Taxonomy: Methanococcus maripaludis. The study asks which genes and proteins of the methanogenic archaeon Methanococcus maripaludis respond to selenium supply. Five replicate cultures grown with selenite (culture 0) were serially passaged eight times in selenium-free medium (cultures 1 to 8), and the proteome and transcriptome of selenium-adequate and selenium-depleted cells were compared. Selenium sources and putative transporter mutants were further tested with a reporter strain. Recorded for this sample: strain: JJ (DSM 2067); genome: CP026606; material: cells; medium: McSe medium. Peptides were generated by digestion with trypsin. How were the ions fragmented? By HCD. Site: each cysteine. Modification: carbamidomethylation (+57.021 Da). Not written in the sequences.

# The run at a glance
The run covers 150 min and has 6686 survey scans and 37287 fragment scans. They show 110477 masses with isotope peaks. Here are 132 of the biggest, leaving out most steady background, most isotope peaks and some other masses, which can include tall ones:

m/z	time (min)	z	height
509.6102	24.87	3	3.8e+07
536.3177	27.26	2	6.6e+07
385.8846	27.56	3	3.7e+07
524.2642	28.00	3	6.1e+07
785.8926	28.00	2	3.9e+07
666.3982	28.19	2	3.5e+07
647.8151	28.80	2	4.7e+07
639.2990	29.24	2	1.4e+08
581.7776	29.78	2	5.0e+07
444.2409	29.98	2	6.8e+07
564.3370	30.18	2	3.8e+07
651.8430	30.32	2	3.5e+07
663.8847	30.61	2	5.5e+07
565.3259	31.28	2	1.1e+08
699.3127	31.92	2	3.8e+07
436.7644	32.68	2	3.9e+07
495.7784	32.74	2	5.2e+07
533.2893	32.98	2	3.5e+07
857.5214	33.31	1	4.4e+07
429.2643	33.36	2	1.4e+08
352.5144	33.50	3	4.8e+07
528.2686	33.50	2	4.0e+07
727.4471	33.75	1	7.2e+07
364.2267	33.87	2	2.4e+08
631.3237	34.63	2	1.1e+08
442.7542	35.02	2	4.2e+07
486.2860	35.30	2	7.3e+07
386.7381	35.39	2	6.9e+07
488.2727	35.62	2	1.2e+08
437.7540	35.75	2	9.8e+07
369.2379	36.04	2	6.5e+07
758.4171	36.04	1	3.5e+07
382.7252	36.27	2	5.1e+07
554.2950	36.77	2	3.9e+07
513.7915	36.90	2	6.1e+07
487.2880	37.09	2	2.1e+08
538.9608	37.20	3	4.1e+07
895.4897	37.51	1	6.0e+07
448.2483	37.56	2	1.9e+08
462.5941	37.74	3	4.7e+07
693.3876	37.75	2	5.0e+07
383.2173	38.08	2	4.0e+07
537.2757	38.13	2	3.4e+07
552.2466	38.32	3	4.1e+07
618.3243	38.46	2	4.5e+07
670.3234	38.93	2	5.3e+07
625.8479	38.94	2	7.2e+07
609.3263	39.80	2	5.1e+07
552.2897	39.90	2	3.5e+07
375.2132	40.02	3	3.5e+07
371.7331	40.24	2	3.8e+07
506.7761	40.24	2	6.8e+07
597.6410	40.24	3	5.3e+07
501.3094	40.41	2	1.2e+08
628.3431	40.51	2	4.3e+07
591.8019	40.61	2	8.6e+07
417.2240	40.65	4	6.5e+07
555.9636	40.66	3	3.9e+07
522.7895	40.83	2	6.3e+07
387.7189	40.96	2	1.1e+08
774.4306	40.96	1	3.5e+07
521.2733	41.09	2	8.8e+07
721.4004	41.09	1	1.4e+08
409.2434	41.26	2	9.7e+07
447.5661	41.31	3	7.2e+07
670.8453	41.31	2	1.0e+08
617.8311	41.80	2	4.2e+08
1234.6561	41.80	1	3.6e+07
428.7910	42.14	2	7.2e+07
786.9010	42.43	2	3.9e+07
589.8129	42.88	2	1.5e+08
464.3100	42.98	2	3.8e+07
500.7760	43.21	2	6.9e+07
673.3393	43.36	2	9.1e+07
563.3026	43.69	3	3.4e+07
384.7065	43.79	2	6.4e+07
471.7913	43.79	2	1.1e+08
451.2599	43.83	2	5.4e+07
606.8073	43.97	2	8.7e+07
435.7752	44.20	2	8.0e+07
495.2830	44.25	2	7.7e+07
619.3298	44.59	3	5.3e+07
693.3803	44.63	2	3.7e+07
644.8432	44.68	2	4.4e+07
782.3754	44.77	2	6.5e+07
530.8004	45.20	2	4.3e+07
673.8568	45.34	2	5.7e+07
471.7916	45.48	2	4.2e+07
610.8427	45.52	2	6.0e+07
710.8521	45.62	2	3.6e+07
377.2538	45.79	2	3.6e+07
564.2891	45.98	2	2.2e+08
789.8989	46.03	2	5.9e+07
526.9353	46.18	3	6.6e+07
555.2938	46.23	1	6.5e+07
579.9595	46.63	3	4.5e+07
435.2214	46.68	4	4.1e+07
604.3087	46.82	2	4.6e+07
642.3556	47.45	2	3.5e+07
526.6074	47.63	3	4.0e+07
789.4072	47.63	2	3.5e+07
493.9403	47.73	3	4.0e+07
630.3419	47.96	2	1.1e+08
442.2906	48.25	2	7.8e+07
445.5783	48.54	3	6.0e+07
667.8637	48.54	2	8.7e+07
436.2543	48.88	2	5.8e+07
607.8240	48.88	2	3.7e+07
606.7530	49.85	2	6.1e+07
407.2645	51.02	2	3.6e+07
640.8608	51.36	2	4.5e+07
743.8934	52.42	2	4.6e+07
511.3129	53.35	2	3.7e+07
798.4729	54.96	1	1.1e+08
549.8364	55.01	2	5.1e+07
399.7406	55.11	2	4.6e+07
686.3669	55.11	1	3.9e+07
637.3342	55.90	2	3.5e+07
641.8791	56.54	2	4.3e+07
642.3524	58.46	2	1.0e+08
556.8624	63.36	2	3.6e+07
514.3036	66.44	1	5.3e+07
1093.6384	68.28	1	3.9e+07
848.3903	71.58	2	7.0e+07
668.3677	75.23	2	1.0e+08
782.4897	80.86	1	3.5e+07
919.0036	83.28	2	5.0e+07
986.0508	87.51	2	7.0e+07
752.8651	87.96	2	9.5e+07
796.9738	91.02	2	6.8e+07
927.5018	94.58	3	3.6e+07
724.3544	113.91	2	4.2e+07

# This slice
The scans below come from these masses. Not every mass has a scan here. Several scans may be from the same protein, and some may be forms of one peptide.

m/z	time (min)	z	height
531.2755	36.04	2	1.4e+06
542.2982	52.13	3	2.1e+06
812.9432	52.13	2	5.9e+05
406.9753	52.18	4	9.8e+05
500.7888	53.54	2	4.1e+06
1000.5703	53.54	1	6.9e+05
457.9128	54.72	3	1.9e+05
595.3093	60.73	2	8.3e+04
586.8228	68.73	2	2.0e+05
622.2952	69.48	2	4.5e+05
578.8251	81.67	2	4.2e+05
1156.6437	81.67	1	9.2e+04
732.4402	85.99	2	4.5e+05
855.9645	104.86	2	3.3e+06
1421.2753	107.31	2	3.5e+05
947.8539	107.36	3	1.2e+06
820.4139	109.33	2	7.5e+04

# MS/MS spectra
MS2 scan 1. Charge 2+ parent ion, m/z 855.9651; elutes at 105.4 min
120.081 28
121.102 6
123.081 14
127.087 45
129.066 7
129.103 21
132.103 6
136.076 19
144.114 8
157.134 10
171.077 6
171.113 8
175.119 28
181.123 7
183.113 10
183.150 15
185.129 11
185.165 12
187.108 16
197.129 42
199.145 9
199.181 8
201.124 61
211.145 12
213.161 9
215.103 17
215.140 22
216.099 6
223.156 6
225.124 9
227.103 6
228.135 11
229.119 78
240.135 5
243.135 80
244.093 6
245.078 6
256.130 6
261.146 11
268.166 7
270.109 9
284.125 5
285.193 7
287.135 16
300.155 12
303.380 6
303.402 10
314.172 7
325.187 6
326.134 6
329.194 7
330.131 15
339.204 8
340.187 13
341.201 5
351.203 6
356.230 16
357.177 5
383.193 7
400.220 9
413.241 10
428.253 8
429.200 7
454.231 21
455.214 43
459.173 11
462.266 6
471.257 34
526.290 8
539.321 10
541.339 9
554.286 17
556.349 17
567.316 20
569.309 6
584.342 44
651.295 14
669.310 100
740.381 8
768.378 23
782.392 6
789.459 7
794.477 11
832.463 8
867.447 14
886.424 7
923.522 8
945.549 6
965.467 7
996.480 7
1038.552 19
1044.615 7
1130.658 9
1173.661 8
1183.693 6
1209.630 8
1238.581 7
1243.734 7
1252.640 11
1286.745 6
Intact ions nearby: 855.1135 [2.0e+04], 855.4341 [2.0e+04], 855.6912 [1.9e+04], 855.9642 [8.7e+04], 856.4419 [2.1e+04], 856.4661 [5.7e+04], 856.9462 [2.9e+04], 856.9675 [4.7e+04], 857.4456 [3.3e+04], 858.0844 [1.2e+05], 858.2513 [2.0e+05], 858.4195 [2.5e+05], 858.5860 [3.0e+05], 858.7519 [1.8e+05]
Assigned peaks: none made
Best candidate: no reliable match

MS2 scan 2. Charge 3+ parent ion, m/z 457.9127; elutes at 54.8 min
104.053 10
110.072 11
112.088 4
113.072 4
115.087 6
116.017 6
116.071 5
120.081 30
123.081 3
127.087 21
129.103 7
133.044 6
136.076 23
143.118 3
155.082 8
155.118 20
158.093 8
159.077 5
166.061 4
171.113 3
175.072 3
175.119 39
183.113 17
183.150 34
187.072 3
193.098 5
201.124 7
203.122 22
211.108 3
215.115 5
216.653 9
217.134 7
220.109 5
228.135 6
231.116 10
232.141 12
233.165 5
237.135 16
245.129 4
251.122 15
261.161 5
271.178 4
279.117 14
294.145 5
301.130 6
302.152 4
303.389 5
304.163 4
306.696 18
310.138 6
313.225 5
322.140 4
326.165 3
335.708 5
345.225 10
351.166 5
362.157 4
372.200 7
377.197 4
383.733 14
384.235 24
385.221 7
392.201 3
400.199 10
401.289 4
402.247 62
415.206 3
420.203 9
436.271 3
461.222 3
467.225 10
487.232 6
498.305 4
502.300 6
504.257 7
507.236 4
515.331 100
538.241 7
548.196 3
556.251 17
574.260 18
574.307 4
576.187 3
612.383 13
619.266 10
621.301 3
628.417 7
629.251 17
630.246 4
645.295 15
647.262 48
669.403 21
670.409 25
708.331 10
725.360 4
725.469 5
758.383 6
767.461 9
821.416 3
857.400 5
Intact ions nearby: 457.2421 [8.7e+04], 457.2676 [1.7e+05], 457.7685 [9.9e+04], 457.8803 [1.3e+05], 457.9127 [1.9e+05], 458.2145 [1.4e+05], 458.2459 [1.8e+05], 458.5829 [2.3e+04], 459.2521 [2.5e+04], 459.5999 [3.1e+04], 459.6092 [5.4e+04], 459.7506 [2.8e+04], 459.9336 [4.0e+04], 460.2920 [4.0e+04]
Assigned peaks:
immonium H: 110.072
immonium R-NH3: 112.088
immonium C(cam): 133.044
immonium Y: 136.076
y1-NH3: 158.093
y1: 175.119
internal IGG: 228.135
b2: 237.135
y2-NH3: 271.178
y3: 345.225
a3: 372.200
y4-H2O: 384.235
y4-NH3: 385.221
b3: 400.199
y4: 402.247
b7-H2O^2+: 420.203
b4: 487.232
y5-NH3: 498.305
y5: 515.331
internal HYSC: 548.196
a5: 619.266
y6: 628.417
b5-H2O: 629.251
b5: 647.262
y7: 725.469
b7: 857.400
Best candidate: VHYSCPIIGGIR
Probability correct: 99%
From: Energy-converting hydrogenase B subunit N (HNP85_000861, A0A7J9NXG3)

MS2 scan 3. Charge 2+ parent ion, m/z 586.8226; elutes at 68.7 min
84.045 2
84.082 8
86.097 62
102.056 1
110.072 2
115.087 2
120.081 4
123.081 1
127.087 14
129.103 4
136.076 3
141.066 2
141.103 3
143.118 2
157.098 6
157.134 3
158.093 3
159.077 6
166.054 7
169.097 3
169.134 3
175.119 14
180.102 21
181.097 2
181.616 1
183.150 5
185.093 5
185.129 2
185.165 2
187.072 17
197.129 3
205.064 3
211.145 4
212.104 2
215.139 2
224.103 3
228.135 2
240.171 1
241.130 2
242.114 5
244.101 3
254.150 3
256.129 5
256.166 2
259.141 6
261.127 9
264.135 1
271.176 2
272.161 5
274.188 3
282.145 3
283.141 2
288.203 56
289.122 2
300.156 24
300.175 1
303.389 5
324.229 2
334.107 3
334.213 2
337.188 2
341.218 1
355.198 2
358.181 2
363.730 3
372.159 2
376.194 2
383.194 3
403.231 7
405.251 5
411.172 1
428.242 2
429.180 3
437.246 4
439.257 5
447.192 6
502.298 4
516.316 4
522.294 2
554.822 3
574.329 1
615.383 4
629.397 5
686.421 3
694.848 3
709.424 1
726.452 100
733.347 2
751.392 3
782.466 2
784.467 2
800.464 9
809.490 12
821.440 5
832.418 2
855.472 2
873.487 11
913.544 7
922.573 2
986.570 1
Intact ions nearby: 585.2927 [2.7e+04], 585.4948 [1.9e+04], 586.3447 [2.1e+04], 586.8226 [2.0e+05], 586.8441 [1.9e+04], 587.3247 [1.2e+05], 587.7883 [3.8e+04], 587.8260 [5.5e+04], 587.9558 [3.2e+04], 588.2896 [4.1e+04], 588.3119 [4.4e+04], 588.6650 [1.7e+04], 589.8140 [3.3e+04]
Assigned peaks:
immonium E-H2O: 84.045
immonium L/I: 86.097
immonium E: 102.056
y1-NH3: 158.093
a2: 159.077
y1: 175.119
internal PI-CO: 183.150
b2: 187.072
internal PI: 211.145
internal IM[+15.9949]: 261.127
y2-NH3: 271.176
a3: 272.161
b3-H2O: 282.145
y2: 288.203
b3: 300.156
internal PII: 324.229
internal IM[+15.9949]P: 358.181
y6^2+: 363.730
b4-CH4SO: 383.194
y3: 403.231
y7-CH4SO^2+: 405.251
y7-H2O^2+: 428.242
b4-H2O: 429.180
y7^2+: 437.246
internal PIID: 439.257
b4: 447.192
y4: 516.316
p-CH4SO^2+: 554.822
y5: 629.397
y6-NH3: 709.424
y6: 726.452
y7-CH4SO: 809.490
b8-CH4SO: 821.440
y7-H2O: 855.472
y7: 873.487
y8-CH4SO: 922.573
y8: 986.570
Best candidate: GEIM[+15.9949]PIIDLR
Probability correct: 99%
From: Purine-binding chemotaxis protein CheW (HNP85_000629, A0A7J9NNR7)

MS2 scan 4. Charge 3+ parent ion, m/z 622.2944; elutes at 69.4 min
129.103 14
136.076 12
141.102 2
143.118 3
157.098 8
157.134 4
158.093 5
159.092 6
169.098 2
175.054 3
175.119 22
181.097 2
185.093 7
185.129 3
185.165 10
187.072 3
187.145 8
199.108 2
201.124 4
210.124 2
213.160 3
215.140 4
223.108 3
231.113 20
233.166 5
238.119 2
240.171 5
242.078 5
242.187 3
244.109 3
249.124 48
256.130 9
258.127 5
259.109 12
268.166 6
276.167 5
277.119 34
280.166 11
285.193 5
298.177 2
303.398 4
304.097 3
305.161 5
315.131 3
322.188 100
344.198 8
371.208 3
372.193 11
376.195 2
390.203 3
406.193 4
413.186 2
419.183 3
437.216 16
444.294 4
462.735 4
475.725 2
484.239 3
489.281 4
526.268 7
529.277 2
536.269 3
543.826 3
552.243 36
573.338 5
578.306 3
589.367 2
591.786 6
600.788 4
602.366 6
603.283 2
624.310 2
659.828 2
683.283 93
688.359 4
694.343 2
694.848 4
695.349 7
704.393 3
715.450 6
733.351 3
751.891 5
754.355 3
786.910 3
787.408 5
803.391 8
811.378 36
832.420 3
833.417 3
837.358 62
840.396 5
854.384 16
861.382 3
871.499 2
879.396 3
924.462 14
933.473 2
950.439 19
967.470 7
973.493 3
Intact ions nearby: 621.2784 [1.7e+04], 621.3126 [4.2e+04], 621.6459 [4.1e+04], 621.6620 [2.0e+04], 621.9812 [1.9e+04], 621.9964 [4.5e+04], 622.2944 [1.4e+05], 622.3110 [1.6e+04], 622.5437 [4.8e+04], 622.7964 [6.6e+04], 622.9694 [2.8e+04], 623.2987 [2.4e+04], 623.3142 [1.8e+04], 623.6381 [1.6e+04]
Assigned peaks:
immonium Y: 136.076
y1-NH3: 158.093
y1: 175.119
b2: 187.072
b3: 315.131
y4: 444.294
y5: 573.338
y6: 688.359
y7: 803.391
y9: 973.493
Best candidate: GEQYYSYGLDDEGLVR as its M+1 isotope
Probability correct: 55%
From: Energy-converting hydrogenase B subunit N (HNP85_000861, A0A7J9NXG3), if the peptide is right

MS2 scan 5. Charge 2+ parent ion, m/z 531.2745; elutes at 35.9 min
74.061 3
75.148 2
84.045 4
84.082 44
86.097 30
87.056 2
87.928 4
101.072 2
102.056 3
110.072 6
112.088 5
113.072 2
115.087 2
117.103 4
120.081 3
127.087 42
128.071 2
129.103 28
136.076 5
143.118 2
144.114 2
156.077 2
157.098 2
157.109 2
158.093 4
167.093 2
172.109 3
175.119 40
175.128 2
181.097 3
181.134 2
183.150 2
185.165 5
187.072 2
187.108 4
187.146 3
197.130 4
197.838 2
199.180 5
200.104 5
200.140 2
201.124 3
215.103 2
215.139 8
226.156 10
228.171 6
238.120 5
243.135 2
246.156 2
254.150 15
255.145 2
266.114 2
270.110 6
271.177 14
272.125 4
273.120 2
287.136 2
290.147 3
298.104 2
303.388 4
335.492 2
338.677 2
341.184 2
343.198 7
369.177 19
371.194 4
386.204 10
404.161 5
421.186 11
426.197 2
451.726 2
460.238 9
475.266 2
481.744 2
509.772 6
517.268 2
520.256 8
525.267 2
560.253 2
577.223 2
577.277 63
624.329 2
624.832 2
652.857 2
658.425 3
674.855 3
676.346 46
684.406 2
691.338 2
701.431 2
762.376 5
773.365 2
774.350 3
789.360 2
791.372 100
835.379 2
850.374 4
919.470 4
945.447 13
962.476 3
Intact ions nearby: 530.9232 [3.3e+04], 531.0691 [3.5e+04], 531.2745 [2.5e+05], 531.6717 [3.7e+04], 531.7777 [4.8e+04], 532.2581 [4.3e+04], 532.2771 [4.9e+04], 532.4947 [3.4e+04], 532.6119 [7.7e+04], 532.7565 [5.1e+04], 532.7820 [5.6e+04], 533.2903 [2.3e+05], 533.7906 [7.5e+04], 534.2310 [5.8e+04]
Assigned peaks:
immonium R-NH3: 112.088
internal VG-CO: 129.103
internal VG: 157.098
y1-H2O: 157.109
y1-NH3: 158.093
y1: 175.119
internal DV-CO: 187.108
internal DV: 215.103
b2-NH3: 254.150
b2: 271.177
internal DVG: 272.125
y2-NH3: 273.120
internal K[+43.0058]D: 287.136
y2: 290.147
y6^2+: 338.677
b3-NH3: 369.177
internal DVGV: 371.194
b3: 386.204
y3-NH3: 404.161
y3: 421.186
y8^2+: 481.744
y4: 520.256
b5-NH3: 525.267
y5-NH3: 560.253
y5: 577.277
y6: 676.346
y7-H2O: 773.365
y7-NH3: 774.350
y7: 791.372
y8-NH3: 945.447
y8: 962.476
Best candidate: VK[+43.0058]DVGVMDR
Probability correct: 85%
From: Energy-converting hydrogenase B subunit N (HNP85_000861, A0A7J9NXG3)

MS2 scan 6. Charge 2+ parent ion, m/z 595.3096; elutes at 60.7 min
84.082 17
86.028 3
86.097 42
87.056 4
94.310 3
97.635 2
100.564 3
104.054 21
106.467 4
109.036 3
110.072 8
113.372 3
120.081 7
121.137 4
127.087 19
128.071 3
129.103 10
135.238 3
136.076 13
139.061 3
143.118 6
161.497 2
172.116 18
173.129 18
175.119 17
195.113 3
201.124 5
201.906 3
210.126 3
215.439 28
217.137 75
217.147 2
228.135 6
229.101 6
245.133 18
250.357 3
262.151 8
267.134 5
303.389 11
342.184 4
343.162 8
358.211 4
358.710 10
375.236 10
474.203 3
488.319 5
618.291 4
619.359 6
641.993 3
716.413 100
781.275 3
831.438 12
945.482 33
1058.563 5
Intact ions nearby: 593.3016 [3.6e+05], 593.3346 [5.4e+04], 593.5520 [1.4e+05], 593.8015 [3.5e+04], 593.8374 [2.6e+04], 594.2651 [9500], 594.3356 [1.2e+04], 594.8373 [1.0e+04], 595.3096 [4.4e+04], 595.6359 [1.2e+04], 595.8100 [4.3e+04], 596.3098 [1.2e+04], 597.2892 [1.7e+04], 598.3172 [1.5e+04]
Assigned peaks:
immonium L/I: 86.097
immonium N: 87.056
immonium M: 104.054
internal IS-CO: 173.129
y1: 175.119
internal IS: 201.124
a2: 217.137
internal LN: 228.135
internal PM: 229.101
b2: 245.133
y2: 262.151
internal PMI: 342.184
internal LND: 343.162
y3-NH3: 358.211
y6^2+: 358.710
y3: 375.236
b4: 474.203
y4: 488.319
y5: 619.359
y6: 716.413
y7: 831.438
y8: 945.482
y9: 1058.563
Best candidate: MLNDPMIISR
Probability correct: 99%
From: Energy-converting hydrogenase B subunit N (HNP85_000861, A0A7J9NXG3)

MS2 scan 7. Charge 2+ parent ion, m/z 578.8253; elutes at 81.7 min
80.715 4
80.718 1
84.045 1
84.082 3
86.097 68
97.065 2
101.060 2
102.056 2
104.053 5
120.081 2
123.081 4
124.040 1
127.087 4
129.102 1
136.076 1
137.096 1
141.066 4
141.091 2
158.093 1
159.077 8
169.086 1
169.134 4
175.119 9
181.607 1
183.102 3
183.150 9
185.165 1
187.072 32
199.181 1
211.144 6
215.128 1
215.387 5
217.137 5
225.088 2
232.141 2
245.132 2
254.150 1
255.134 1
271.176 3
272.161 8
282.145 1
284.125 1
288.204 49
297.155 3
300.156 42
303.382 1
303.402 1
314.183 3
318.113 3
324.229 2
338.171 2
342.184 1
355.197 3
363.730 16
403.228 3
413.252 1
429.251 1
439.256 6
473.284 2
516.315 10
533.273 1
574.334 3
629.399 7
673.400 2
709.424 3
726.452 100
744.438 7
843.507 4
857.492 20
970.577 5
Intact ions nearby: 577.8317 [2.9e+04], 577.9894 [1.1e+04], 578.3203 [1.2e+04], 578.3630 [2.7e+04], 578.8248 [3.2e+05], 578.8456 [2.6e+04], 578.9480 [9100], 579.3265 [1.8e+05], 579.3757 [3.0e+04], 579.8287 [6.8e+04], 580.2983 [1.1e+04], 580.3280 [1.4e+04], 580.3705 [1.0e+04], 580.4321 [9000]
Against scan 3, the neutral mass is about 15.99 Da lighter. The peaks in common include that scan's b3, y1, y2, y3, y4, y5, y6 and y6^2+. Moved by the same mass, divided by the ion's charge: that scan's y7 to 857.492, y7^2+ to 429.251, y8 to 970.577.
Assigned peaks:
immonium E-H2O: 84.045
immonium L/I: 86.097
immonium E: 102.056
immonium M: 104.053
y1-NH3: 158.093
a2: 159.077
y1: 175.119
internal PI-CO: 183.150
b2: 187.072
internal PI: 211.144
internal IM-CO: 217.137
internal IM: 245.132
y2-NH3: 271.176
a3: 272.161
b3-H2O: 282.145
y2: 288.204
b3: 300.156
internal PII: 324.229
internal IMP: 342.184
y6^2+: 363.730
y3: 403.228
y7^2+: 429.251
internal PIID: 439.256
y4: 516.315
y5: 629.399
y6-NH3: 709.424
y6: 726.452
y7: 857.492
y8: 970.577
Best candidate: GEIMPIIDLR
Probability correct: 99%
From: Purine-binding chemotaxis protein CheW (HNP85_000629, A0A7J9NNR7)

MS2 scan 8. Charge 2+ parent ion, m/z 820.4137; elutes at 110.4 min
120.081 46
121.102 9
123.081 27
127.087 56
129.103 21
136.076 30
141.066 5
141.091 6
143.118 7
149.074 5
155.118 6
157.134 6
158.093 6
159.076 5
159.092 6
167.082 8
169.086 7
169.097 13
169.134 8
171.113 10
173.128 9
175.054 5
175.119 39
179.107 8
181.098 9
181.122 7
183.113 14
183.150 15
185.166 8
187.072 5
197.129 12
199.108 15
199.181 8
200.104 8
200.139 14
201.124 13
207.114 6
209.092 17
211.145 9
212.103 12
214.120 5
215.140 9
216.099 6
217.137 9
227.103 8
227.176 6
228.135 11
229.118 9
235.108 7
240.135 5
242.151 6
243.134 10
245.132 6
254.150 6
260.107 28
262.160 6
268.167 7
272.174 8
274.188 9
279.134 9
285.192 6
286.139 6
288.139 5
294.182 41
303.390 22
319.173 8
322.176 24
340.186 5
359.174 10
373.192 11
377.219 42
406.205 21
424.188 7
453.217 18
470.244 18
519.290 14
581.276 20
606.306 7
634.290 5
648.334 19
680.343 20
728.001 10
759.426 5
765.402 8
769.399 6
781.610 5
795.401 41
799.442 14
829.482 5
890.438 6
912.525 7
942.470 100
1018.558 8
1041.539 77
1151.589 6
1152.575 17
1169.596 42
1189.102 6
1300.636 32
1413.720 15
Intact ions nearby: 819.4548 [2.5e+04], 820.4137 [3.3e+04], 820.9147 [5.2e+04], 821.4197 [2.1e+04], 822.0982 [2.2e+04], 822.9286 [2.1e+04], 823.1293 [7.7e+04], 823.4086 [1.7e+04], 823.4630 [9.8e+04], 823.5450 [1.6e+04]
Assigned peaks:
immonium F: 120.081
y1-NH3: 158.093
internal IS-CO: 173.128
y1: 175.119
internal IS-H2O: 183.113
internal PI-CO: 183.150
a2: 199.108
internal QV-CO: 200.139
internal IS: 201.124
b2-H2O: 209.092
internal PI: 211.145
internal EI-CO: 215.140
internal IM-CO: 217.137
b2: 227.103
internal QV: 228.135
internal EI: 243.134
internal IM: 245.132
internal MQ: 260.107
y3: 319.173
b3-H2O: 322.176
b3: 340.186
internal MQV: 359.174
internal IMQ: 373.192
y4: 406.205
internal FFE: 424.188
b4-H2O: 453.217
internal PIMQ: 470.244
y5: 519.290
b5-H2O: 581.276
y6: 648.334
b6-H2O: 680.343
y7: 795.401
y8: 942.470
y9: 1041.539
y10-H2O: 1151.589
y10-NH3: 1152.575
y10: 1169.596
y11: 1300.636
y12: 1413.720
Best candidate: EPIMQVFFEISGSR
Probability correct: 99%
From: Energy-converting hydrogenase B subunit N (HNP85_000861, A0A7J9NXG3)

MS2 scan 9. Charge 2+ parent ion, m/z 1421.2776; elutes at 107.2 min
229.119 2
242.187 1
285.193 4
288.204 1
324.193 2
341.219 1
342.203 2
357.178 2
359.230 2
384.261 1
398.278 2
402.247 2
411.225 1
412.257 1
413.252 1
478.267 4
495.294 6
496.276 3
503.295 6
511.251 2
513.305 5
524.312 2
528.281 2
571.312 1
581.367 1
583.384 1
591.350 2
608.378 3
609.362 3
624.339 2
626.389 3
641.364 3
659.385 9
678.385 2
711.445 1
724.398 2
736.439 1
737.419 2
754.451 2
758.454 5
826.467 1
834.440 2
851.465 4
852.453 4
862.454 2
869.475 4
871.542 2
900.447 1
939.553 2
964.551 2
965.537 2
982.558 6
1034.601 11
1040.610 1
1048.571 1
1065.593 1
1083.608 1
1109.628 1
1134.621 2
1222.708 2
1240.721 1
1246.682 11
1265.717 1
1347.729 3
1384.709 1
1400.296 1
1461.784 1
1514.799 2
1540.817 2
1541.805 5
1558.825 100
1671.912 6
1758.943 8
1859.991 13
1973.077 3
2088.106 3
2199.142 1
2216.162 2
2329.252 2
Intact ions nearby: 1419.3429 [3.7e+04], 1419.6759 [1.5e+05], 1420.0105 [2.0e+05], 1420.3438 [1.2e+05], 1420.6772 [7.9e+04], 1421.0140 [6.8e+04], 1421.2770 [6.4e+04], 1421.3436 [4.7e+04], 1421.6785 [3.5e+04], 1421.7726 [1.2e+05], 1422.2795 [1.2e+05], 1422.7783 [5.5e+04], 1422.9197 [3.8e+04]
Assigned peaks:
b2: 229.119
internal LK[+43.0058]: 285.193
y2: 288.204
b3-H2O: 324.193
b3: 342.203
internal LQD: 357.178
internal VLK[+43.0058]: 384.261
internal LK[+43.0058]L: 398.278
y3: 402.247
internal K[+43.0058]LQ: 413.252
b4-H2O: 495.294
b4-NH3: 496.276
y4: 503.295
b4: 513.305
internal K[+43.0058]LQD: 528.281
b5-H2O: 608.378
b5-NH3: 609.362
b5: 626.389
y6: 659.385
b6-H2O: 736.439
b6-NH3: 737.419
b6: 754.451
y7: 758.454
b7-H2O: 851.465
b7-NH3: 852.453
b7: 869.475
y8: 871.542
b8-H2O: 964.551
b8-NH3: 965.537
b8: 982.558
y9: 1034.601
b9-H2O: 1065.593
b9: 1083.608
y11: 1246.682
b11-H2O: 1265.717
y12: 1347.729
y13: 1461.784
y14-H2O: 1540.817
y14-NH3: 1541.805
y14: 1558.825
y15: 1671.912
y16: 1758.943
y17: 1859.991
y18: 1973.077
y19: 2088.106
y20-NH3: 2199.142
y20: 2216.162
y21: 2329.252
Best candidate: EVLK[+43.0058]LQDITSIPNTPDYIVGVTNIR
Probability correct: 90%
From: Purine-binding chemotaxis protein CheW (HNP85_000629, A0A7J9NNR7)

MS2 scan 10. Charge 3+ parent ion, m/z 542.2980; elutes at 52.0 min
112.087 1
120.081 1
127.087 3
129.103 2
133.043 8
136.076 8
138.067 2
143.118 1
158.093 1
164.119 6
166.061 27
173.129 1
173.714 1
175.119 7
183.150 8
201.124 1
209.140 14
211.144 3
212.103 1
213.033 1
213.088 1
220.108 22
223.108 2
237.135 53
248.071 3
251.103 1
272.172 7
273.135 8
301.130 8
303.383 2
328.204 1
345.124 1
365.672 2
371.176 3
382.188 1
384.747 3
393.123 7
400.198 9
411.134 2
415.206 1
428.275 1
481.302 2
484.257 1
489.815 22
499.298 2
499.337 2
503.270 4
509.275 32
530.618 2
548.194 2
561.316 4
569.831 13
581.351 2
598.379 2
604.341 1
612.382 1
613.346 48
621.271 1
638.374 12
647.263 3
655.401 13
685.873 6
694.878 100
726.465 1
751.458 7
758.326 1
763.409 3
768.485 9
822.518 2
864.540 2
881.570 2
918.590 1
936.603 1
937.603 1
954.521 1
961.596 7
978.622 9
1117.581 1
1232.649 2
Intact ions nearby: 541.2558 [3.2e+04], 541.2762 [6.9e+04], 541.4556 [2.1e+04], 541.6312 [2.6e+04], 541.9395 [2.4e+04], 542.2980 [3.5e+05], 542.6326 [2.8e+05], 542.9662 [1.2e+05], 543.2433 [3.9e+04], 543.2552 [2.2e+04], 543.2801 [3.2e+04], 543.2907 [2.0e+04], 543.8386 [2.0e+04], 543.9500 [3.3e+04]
Relative to scan 2, the neutral mass is about 253.16 Da heavier. Shared peaks include scan 2's b2, b3, b5 and y1. Shifted by that mass: that scan's y3 to 598.379 (y5 here), y4 to 655.401 (y6 here), y5 to 768.485 (y7 here), y6 to 881.570 (y8 here), y7 to 978.622 (y9 here).
Assigned peaks:
immonium R-NH3: 112.087
immonium C(cam): 133.043
immonium Y: 136.076
y1-NH3: 158.093
y1: 175.119
internal PI-CO: 183.150
a2: 209.140
internal PI: 211.144
internal YS-CO: 223.108
b2: 237.135
internal SC: 248.071
internal YS: 251.103
y2: 272.172
internal HY-CO: 273.135
internal HY: 301.130
y6^2+: 328.204
internal SCP: 345.124
internal CPI: 371.176
b3-H2O: 382.188
y7^2+: 384.747
internal YSC-H2O: 393.123
b3: 400.198
internal YSC: 411.134
y3: 428.275
y9-NH3^2+: 481.302
internal CPII: 484.257
y9^2+: 489.815
y13^3+: 509.275
internal HYSC: 548.194
y10-NH3^2+: 561.316
y10^2+: 569.831
y5-NH3: 581.351
y5: 598.379
y11-H2O^2+: 604.341
y11^2+: 613.346
y6-NH3: 638.374
b5: 647.263
y6: 655.401
y12-H2O^2+: 685.873
y12^2+: 694.878
y7-NH3: 751.458
y13^2+: 763.409
y7: 768.485
y8-NH3: 864.540
y8: 881.570
y9-NH3: 961.596
y9: 978.622
Best candidate: VHYSCPIIGGIRPR
Probability correct: 99%
From: Energy-converting hydrogenase B subunit N (HNP85_000861, A0A7J9NXG3)

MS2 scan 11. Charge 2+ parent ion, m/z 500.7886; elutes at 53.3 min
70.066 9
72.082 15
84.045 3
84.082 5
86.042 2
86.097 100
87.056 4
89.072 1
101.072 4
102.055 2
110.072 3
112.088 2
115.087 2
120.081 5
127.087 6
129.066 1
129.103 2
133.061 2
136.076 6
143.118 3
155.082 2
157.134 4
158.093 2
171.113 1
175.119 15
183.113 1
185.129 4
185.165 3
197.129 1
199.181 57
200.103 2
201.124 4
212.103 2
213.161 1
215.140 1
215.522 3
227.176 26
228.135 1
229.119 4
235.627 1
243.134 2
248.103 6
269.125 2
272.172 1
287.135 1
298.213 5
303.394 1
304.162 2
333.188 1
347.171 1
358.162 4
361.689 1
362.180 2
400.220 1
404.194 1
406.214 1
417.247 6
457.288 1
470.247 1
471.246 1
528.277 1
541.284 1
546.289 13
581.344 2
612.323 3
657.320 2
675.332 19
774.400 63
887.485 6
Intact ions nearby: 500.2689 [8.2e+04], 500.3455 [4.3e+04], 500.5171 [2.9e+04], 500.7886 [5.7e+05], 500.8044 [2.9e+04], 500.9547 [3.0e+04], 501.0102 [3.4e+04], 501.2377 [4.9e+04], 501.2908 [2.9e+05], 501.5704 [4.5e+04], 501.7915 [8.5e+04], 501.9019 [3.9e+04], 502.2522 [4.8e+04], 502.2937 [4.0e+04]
Assigned peaks:
immonium V: 72.082
immonium E-H2O: 84.045
immonium L/I: 86.097
immonium E: 102.055
immonium R-NH3: 112.088
y1-NH3: 158.093
y1: 175.119
internal IV-CO: 185.165
a2: 199.181
internal VE-CO: 201.124
internal IV: 213.161
internal EL-CO: 215.140
b2: 227.176
internal VE: 229.119
internal EL: 243.134
y2-NH3: 287.135
y2: 304.162
internal VEE: 358.162
y3-NH3: 400.220
y3: 417.247
internal IVEE: 471.246
y4-H2O: 528.277
y4: 546.289
y5-H2O: 657.320
y5: 675.332
y6: 774.400
y7: 887.485
Best candidate: IIVEELER
Probability correct: 99%
From: Energy-converting hydrogenase B subunit N (HNP85_000861, A0A7J9NXG3)

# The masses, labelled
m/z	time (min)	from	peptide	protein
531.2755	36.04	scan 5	VK[+43.0058]DVGVMDR	Energy-converting hydrogenase B subunit N (A0A7J9NXG3)
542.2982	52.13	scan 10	VHYSCPIIGGIRPR	Energy-converting hydrogenase B subunit N (A0A7J9NXG3)
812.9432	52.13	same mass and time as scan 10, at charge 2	VHYSCPIIGGIRPR	Energy-converting hydrogenase B subunit N (A0A7J9NXG3)
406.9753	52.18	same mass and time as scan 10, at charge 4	VHYSCPIIGGIRPR	Energy-converting hydrogenase B subunit N (A0A7J9NXG3)
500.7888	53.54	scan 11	IIVEELER	Energy-converting hydrogenase B subunit N (A0A7J9NXG3)
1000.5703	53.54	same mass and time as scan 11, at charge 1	IIVEELER	Energy-converting hydrogenase B subunit N (A0A7J9NXG3)
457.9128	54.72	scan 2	VHYSCPIIGGIR	Energy-converting hydrogenase B subunit N (A0A7J9NXG3)
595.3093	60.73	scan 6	MLNDPMIISR	Energy-converting hydrogenase B subunit N (A0A7J9NXG3)
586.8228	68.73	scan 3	GEIM[+15.9949]PIIDLR	Purine-binding chemotaxis protein CheW (A0A7J9NNR7)
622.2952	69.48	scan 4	GEQYYSYGLDDEGLVR as its M+1 isotope (uncertain)	Energy-converting hydrogenase B subunit N (A0A7J9NXG3), if the peptide is right
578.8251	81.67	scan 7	GEIMPIIDLR	Purine-binding chemotaxis protein CheW (A0A7J9NNR7)
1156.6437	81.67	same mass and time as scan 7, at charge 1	GEIMPIIDLR	Purine-binding chemotaxis protein CheW (A0A7J9NNR7)
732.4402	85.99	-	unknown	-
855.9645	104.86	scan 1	unknown	-
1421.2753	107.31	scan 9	EVLK[+43.0058]LQDITSIPNTPDYIVGVTNIR	Purine-binding chemotaxis protein CheW (A0A7J9NNR7)
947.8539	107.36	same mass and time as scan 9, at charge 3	EVLK[+43.0058]LQDITSIPNTPDYIVGVTNIR	Purine-binding chemotaxis protein CheW (A0A7J9NNR7)
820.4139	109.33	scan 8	EPIMQVFFEISGSR	Energy-converting hydrogenase B subunit N (A0A7J9NXG3)

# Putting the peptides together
- Scans 2, 5, 6, 8, 10 and 11: 6 peptides of Energy-converting hydrogenase B subunit N (HNP85_000861, A0A7J9NXG3). These scans cover residues 96-103, 132-159 and 188-206 of its 375 residues. Scan 4 may belong here too.
- Scans 3, 7 and 9: 2 peptides of Purine-binding chemotaxis protein CheW (HNP85_000629, A0A7J9NNR7). These scans cover residues 26-60 of its 147 residues.